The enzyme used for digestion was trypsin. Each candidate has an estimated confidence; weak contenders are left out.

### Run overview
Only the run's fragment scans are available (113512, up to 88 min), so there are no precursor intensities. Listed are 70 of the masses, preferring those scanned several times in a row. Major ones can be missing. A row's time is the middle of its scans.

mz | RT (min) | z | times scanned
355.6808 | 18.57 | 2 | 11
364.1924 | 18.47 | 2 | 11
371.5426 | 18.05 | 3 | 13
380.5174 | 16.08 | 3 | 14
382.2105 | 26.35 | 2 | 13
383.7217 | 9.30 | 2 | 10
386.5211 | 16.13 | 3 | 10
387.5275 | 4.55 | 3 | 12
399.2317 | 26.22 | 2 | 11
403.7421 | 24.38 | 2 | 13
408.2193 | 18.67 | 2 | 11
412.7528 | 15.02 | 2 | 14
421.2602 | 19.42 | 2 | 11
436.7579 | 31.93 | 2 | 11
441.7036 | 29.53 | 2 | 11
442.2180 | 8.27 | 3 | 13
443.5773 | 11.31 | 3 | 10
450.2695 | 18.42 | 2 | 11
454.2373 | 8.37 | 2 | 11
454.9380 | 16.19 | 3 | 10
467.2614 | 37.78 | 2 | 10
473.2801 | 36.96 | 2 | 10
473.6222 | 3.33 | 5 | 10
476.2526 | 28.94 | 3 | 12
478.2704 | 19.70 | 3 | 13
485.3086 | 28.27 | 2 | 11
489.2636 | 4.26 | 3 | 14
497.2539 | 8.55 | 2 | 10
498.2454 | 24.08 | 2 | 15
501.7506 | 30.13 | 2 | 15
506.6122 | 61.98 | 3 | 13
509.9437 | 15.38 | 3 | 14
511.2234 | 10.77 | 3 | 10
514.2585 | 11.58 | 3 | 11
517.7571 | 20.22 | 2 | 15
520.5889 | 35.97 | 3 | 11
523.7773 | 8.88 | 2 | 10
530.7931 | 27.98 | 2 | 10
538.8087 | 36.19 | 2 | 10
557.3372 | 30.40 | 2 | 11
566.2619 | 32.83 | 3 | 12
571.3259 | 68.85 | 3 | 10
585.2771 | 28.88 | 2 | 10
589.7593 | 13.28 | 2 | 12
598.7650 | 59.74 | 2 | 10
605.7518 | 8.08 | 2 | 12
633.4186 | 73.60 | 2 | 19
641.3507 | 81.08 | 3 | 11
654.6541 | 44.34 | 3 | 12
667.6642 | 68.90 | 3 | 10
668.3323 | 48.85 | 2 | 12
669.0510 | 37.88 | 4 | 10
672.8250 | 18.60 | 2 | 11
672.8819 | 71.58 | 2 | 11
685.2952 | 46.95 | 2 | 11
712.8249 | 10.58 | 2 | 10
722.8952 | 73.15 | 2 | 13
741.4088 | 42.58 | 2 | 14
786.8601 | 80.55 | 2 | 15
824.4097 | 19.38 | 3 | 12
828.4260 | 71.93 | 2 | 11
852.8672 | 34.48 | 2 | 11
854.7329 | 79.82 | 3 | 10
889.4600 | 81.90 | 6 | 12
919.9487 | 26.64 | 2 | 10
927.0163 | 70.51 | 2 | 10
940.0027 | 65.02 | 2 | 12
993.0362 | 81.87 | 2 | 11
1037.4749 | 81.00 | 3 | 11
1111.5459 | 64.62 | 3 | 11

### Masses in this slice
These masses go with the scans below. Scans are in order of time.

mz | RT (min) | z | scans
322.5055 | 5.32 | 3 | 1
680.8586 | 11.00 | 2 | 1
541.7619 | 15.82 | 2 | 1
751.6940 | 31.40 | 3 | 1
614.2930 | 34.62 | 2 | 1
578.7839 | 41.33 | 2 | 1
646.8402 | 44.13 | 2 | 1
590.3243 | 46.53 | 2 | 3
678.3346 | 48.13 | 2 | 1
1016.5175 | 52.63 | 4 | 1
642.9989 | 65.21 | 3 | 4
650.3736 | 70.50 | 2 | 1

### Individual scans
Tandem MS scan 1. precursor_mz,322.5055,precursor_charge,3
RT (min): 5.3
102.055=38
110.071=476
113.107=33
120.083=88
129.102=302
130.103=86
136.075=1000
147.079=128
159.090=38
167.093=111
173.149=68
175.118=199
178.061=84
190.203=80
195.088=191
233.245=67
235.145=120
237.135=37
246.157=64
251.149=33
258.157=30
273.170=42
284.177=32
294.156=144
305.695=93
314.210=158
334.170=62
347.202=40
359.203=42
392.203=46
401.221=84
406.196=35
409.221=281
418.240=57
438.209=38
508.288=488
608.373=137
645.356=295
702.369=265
Peak labels: y1 +R = 175.118; y2 +A = 246.157; y3 +Y = 409.221; y4 +V = 508.288; y5 +H = 645.356; y6 +G = 702.369; y7²⁺ +V = 401.221; a2 = 235.145; internal GH-CO = 167.093; internal GH = 195.088; internal HV = 237.135; internal VGH = 294.156; Imm-H = 110.071; Imm-Y = 136.075
Candidates, best first: {"YVGHVYAR selected as M+1": 0.99}

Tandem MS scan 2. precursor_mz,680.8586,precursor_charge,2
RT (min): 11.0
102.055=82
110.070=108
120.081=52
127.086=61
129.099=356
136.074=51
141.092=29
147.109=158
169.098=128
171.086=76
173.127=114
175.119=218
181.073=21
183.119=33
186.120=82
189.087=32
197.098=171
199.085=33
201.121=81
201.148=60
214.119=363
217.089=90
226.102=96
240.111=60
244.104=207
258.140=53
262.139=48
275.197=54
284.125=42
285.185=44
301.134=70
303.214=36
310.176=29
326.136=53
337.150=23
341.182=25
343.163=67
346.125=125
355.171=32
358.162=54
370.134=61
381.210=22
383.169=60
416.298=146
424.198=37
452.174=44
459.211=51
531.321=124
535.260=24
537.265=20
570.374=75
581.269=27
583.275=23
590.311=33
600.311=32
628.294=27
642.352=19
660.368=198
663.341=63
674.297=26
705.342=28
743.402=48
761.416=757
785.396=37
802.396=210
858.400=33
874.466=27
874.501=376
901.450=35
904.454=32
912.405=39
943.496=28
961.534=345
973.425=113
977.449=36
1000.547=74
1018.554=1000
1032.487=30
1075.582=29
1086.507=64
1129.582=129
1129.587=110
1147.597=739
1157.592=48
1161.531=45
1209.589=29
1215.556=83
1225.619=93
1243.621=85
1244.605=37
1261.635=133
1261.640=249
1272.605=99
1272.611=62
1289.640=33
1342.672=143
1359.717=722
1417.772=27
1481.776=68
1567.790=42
Peak labels: y1 +R = 175.119; y2 +K = 303.214; y3 +L = 416.298; y4 +D = 531.321; y5 +E = 660.368; y6 +T = 761.416; y6²⁺ = 381.210; y7 +I = 874.501; y8 +S = 961.534; y9 +G = 1018.554; y10 +E = 1147.597; y11 +N = 1261.640; b2 +VN = 214.119; b3 +E = 343.163; y5-H2O = 642.352; y6-H2O = 743.402; y9-H2O = 1000.547; y10-H2O = 1129.587; y11-H2O = 1243.621; y11-NH3 = 1244.605; b3-NH3 = 326.136; b6-NH3 = 583.275; internal TED = 346.125; internal EDL = 358.162; internal ITED = 459.211; Imm-E = 102.055
Candidates, best first: {"VNEGSITEDLKR": 0.99}

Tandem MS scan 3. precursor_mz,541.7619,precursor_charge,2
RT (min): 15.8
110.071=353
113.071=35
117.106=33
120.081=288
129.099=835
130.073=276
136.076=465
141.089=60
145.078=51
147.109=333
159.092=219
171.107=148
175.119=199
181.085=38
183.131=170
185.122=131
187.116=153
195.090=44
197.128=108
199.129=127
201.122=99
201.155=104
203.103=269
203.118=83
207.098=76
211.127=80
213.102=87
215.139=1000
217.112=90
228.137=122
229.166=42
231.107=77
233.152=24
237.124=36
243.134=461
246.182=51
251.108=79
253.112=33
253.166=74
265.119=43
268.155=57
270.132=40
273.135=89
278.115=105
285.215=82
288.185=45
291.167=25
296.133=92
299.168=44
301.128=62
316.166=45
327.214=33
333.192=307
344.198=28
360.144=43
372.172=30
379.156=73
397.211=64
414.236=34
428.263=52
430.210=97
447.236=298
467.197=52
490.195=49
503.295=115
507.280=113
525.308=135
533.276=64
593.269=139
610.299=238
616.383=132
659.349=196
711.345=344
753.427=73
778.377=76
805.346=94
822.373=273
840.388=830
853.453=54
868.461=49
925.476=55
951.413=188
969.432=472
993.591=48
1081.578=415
Peak labels: y2 +WK = 333.192; y3 +N = 447.236; y4 +Y = 610.299; y5 +T = 711.345; y6 +E = 840.388; y7 +E = 969.432; b2 +LE = 243.134; y2-NH3 = 316.166; y3-NH3 = 430.210; y4-NH3 = 593.269; y6-H2O = 822.373; y7-H2O = 951.413; a2 = 215.139; internal TY-CO = 237.124; internal TY = 265.119; internal NW-CO = 273.135; internal YN = 278.115; internal NW = 301.128; Imm-Y = 136.076; Imm-W = 159.092
Candidates, best first: {"LEETYNWK": 0.99}

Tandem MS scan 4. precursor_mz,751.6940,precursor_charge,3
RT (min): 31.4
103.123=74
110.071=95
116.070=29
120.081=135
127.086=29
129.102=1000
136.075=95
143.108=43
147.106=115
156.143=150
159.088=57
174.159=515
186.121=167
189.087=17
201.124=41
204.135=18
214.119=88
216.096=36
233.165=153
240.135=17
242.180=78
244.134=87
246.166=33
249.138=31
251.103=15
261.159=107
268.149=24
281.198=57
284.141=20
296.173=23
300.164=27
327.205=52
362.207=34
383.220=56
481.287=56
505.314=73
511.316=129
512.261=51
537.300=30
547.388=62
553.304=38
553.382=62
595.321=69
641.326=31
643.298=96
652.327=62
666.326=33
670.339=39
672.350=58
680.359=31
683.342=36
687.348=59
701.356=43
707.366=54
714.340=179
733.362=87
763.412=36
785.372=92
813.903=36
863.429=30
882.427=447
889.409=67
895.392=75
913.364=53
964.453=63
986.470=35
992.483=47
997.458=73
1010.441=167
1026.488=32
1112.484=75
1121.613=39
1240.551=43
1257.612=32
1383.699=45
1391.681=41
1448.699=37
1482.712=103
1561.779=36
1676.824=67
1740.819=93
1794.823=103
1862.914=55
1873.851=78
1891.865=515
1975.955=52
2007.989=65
Peak labels: y3 +HAR = 383.220; y4 +E = 512.261; y5 +M = 643.298; y6 +A = 714.340; y7 +A = 785.372; y8 +P = 882.427; y9 +D = 997.458; y10 +D = 1112.484; y11 +Q = 1240.551; y16 = 1794.823; y17 +P = 1891.865; b2 +IF = 261.159; b3 +T = 362.207; y16-NH3²⁺ = 889.409; y17-H2O = 1873.851; a2 = 233.165; internal PAA = 240.135; internal PLNETQ = 683.342; Imm-H = 110.071; Imm-F = 120.081
Candidates, best first: {"IFTPPLNETQDDPAAMEHAR": 0.99}

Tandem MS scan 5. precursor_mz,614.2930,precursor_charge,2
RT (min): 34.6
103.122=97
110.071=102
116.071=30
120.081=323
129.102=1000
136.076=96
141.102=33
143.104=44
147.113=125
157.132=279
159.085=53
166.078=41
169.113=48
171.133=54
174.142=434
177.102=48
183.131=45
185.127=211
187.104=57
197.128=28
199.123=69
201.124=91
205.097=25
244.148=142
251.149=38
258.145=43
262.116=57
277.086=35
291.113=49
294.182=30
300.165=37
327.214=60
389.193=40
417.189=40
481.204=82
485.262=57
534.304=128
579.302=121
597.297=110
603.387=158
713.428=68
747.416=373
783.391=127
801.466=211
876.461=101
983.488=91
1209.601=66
Peak labels: nothing assigned
Candidates, best first: unidentified

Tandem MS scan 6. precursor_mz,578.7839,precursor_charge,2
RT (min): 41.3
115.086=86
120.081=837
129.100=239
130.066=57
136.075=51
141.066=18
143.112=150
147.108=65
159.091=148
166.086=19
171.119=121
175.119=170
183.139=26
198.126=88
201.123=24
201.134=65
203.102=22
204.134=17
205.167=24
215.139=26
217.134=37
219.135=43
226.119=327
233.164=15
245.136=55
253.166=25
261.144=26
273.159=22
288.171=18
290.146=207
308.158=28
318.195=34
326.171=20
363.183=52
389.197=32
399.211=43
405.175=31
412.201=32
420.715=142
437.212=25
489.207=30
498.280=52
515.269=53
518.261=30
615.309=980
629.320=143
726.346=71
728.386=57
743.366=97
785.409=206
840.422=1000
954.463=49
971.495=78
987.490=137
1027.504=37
Peak labels: y1 +R = 175.119; y3 +SH = 399.211; y4 +V = 498.280; y5 +M = 629.320; y6 +V = 728.386; y7 +G = 785.409; y8 +W = 971.495; y8-NH3 = 954.463; Imm-W = 159.091
Candidates, best first: {"ANWGVMVSHR": 0.90}

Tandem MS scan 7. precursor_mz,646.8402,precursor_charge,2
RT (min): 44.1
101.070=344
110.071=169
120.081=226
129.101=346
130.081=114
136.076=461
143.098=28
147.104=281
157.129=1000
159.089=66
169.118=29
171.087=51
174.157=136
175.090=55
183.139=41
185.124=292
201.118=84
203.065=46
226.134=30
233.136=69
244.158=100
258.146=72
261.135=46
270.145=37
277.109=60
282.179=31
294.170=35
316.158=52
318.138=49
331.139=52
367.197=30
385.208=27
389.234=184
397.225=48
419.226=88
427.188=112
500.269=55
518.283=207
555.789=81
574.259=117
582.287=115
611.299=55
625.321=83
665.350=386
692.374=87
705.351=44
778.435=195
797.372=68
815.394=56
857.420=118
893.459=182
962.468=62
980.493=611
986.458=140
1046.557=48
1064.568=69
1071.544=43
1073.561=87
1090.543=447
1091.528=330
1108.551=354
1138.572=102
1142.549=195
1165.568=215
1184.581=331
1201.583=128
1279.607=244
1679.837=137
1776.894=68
Peak labels: y4 = 518.283; y5 +F = 665.350; y6 +L = 778.435; y7 +D = 893.459; y8 +S = 980.493; y9 +Q = 1108.551; y1-H2O = 129.101; y2-H2O = 258.146; y4-H2O = 500.269; y9-H2O = 1090.543; y9-NH3 = 1091.528; b6-NH3 = 611.299; Imm-Q = 101.070; Imm-F = 120.081
Candidates, best first: {"AIQSDLFELEK": 0.99}
Another precursor seems to contribute: YPSLSIHGVEGAFYGSGAK, 3+, precursor 647.32. Ions: y5 = 419.226; y6 = 582.287; y9 = 857.420; y10 = 986.458; y12 = 1142.549; y13 = 1279.607; y17 = 1679.837; y18 = 1776.894

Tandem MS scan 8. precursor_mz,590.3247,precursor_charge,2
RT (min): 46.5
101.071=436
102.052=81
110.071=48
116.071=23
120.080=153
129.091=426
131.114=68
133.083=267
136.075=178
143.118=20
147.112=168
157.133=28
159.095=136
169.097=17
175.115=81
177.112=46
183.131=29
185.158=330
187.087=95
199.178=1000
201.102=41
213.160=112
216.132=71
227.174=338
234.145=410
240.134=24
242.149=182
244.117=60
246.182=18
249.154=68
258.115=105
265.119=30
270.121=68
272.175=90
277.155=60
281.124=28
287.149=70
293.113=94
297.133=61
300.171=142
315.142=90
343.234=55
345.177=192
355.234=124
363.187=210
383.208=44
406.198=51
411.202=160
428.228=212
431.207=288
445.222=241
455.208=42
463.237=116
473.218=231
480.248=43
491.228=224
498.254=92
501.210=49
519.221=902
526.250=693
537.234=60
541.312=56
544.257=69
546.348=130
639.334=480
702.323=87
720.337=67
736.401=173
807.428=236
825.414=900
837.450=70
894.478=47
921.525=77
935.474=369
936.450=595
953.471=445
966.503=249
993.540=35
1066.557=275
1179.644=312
Peak labels: y1 +K = 147.112; y2 +S = 234.145; y3 +E = 363.187; y4 +Y = 526.250; y5 +L = 639.334; y6 +W = 825.414; y7 +Q = 953.471; y8 +L = 1066.557; b2 +IL = 227.174; b3 +Q = 355.234; b4 +W = 541.312; y2-H2O = 216.132; y3-H2O = 345.177; y7-NH3 = 936.450; a2 = 199.178; prec = 1179.644; internal LQ = 242.149; internal YE-CO = 265.119; internal WL-CO = 272.175; internal LY = 277.155; internal QW-CO = 287.149; internal YE = 293.113; internal WL = 300.171; internal QW = 315.142; internal LYE = 406.198; internal LQW = 428.228; internal WLY = 463.237; Imm-Q = 101.071; Imm-Y = 136.075
Candidates, best first: {"ILQWLYESK": 0.99}

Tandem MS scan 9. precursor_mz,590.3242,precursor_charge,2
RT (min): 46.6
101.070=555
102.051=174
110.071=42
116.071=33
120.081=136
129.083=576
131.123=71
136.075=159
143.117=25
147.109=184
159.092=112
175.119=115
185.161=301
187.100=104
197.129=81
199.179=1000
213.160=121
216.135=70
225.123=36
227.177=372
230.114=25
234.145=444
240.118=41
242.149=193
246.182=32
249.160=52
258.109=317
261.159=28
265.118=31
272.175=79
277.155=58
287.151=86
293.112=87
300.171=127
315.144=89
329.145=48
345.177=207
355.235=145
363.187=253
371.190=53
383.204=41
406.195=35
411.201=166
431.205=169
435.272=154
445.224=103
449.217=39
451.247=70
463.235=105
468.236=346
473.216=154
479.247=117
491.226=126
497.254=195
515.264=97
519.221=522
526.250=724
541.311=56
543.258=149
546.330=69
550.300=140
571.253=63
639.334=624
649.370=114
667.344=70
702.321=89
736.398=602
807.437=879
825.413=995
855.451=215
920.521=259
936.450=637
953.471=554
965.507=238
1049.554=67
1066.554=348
The same precursor as scan 8 and at about the same time. Recurring here: scan 8's b4, y2, y3, y4, y5, y6, y7 and y8.
Peak labels: y2 +SK = 234.145; y3 +E = 363.187; y4 +Y = 526.250; y5 +L = 639.334; y6 +W = 825.413; y7 +Q = 953.471; y8 +L = 1066.554; b2 +IL = 227.177; b3 +Q = 355.235; b4 +W = 541.311; y2-H2O = 216.135; y3-H2O = 345.177; y7-NH3 = 936.450; y7-H2O²⁺ = 468.236; a2 = 199.179; internal LQ = 242.149; internal LY-CO = 249.160; internal YE-CO = 265.118; internal WL-CO = 272.175; internal LY = 277.155; internal QW-CO = 287.151; internal YE = 293.112; internal WL = 300.171; internal QW = 315.144; internal LYE = 406.195; internal WLY = 463.235; Imm-Q = 101.070; Imm-Y = 136.075; Imm-W = 159.092
Candidates, best first: {"ILQWLYESK": 0.99}

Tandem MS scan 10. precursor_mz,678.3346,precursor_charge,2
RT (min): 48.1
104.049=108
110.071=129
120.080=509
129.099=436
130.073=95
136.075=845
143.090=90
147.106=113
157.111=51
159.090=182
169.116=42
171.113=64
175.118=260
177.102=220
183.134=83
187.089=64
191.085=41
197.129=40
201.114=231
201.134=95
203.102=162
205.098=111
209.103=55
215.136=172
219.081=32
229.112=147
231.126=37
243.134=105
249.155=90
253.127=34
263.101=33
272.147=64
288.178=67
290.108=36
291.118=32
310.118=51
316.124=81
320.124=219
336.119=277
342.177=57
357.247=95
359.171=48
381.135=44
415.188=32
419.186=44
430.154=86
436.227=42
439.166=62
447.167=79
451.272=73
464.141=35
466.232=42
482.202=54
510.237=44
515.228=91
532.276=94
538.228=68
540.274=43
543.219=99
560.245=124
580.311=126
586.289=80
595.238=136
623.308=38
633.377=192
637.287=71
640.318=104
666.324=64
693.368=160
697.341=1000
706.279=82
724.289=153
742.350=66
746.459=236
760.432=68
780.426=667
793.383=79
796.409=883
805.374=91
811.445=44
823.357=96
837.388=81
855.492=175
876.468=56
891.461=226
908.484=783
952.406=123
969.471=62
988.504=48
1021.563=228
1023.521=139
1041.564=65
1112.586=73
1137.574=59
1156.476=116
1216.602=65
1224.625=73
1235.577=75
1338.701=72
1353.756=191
Peak labels: y1 +R = 175.118; y3 +FN = 436.227; y5 +GF = 640.318; y6 +G = 697.341; y7 +V = 796.409; y9 +NL = 1023.521; y10 +N = 1137.574; y11 +S = 1224.625; b2 +MS = 219.081; b4 +NN = 447.167; b5 +L = 560.245; b5-NH3 = 543.219; a2 = 191.085; internal SNN = 316.124; internal NNL = 342.177; Imm-F = 120.080
Candidates, best first: {"MSNNLVGGFFNR": 0.90}

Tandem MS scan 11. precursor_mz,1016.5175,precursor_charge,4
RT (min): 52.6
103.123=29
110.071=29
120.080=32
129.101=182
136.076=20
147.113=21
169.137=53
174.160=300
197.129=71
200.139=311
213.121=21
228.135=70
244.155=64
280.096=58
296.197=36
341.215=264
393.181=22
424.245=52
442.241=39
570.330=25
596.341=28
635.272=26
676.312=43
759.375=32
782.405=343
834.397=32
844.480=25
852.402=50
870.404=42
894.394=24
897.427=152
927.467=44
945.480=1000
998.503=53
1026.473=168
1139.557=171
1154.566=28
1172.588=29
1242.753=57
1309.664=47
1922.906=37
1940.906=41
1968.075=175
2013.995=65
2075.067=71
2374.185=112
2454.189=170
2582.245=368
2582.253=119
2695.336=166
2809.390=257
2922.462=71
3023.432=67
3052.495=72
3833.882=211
Peak labels: y1 +K = 147.113; y3 +PP = 341.215; y5 +QT = 570.330; y7 +PD = 782.405; y8 +D = 897.427; y9 +E = 1026.473; y10 +L = 1139.557; y12 +GI = 1309.664; y21²⁺ = 1154.566; y27 = 3023.432; y35 = 3833.882; b2 +NI = 228.135; b26 = 2809.390; b27 +I = 2922.462; y1-H2O = 129.101; y4-NH3²⁺ = 213.121; a2 = 200.139; internal PVV = 296.197; internal PVVQTA = 596.341; Imm-H = 110.071; Imm-Y = 136.076
Candidates, best first: {"NIPVVQTASKPWSTDENLAHISYEAGILEDPDQTPPK selected as M+2": 0.90}

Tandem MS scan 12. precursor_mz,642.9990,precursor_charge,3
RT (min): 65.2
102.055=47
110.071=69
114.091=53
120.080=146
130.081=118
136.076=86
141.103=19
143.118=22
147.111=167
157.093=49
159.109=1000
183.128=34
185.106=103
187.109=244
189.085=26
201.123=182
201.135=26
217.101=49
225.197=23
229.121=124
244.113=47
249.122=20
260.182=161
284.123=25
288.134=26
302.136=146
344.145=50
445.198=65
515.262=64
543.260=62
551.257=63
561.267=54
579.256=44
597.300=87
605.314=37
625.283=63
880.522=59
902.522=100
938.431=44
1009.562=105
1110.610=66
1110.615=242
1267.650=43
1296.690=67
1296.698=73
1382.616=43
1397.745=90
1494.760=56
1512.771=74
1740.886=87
Peak labels: y1 +K = 147.111; y8 = 880.522; y9 +E = 1009.562; y10 +T = 1110.615; y11 +W = 1296.698; y12 +T = 1397.745; y13 +D = 1512.771; y15 +DL = 1740.886; b2 +SV = 187.109; b3 +D = 302.136; y13-H2O = 1494.760; b3-H2O = 284.123; internal DLD = 344.145; Imm-E = 102.055; Imm-H = 110.071
Candidates, best first: {"SVDLDTWTEEHLAAVLK": 0.99}

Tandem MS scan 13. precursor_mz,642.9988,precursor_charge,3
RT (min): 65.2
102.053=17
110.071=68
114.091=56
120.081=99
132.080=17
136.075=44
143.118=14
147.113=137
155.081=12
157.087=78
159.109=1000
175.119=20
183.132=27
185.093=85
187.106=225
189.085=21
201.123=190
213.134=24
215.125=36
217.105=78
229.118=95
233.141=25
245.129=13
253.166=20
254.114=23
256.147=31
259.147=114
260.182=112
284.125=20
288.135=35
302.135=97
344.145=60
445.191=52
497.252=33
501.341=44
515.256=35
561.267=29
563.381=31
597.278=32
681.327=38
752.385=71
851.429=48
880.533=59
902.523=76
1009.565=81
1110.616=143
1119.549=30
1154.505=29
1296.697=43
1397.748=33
The same precursor as scan 12 and at about the same time. The peaks in common include that scan's b2, b3, y1, y8, y9, y10, y11 and y12.
Peak labels: y1 +K = 147.113; y5 = 501.341; y8 +EHL = 880.533; y9 +E = 1009.565; y10 +T = 1110.616; y11 +W = 1296.697; y12 +T = 1397.748; b2 +SV = 187.106; b3 +D = 302.135; b3-H2O = 284.125; internal DLD = 344.145; internal DLDT = 445.191; Imm-H = 110.071
Candidates, best first: {"SVDLDTWTEEHLAAVLK": 0.99}

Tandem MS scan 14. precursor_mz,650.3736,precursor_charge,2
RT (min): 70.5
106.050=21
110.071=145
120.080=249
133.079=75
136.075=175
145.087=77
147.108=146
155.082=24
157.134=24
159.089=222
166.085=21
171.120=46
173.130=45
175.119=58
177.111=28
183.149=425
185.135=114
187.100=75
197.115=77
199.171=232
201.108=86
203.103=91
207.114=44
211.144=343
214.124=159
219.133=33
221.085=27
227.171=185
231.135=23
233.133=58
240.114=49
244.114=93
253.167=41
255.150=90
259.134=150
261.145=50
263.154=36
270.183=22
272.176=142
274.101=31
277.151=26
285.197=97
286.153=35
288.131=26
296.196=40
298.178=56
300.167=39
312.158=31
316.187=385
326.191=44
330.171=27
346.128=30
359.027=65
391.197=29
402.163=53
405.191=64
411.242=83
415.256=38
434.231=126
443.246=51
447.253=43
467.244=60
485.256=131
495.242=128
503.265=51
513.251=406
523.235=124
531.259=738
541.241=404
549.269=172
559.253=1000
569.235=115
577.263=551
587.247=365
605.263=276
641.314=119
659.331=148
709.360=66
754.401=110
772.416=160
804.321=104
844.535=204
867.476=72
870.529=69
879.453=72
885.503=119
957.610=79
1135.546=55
Peak labels: y1 +S = 106.050; y2 +I = 219.133; y3 +P = 316.187; y4 +V = 415.256; b2 +LL = 227.171; b4 +TD = 443.246; b6 +ES = 659.331; b7 +L = 772.416; b8 +I = 885.503; y3-H2O = 298.178; b6-H2O = 641.314; b7-H2O = 754.401; b8-H2O = 867.476
Candidates, best first: {"LLTDESLIVPIS": 0.90}

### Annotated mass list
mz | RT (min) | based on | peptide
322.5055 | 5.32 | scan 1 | YVGHVYAR selected as M+1
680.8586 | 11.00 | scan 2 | VNEGSITEDLKR
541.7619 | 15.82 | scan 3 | LEETYNWK
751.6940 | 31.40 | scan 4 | IFTPPLNETQDDPAAMEHAR
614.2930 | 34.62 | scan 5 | unlabelled
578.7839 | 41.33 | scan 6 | ANWGVMVSHR
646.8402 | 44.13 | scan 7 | AIQSDLFELEK
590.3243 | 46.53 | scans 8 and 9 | ILQWLYESK
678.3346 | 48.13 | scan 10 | MSNNLVGGFFNR
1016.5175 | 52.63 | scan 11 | NIPVVQTASKPWSTDENLAHISYEAGILEDPDQTPPK selected as M+2
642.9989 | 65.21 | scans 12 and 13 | SVDLDTWTEEHLAAVLK
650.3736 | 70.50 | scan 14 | LLTDESLIVPIS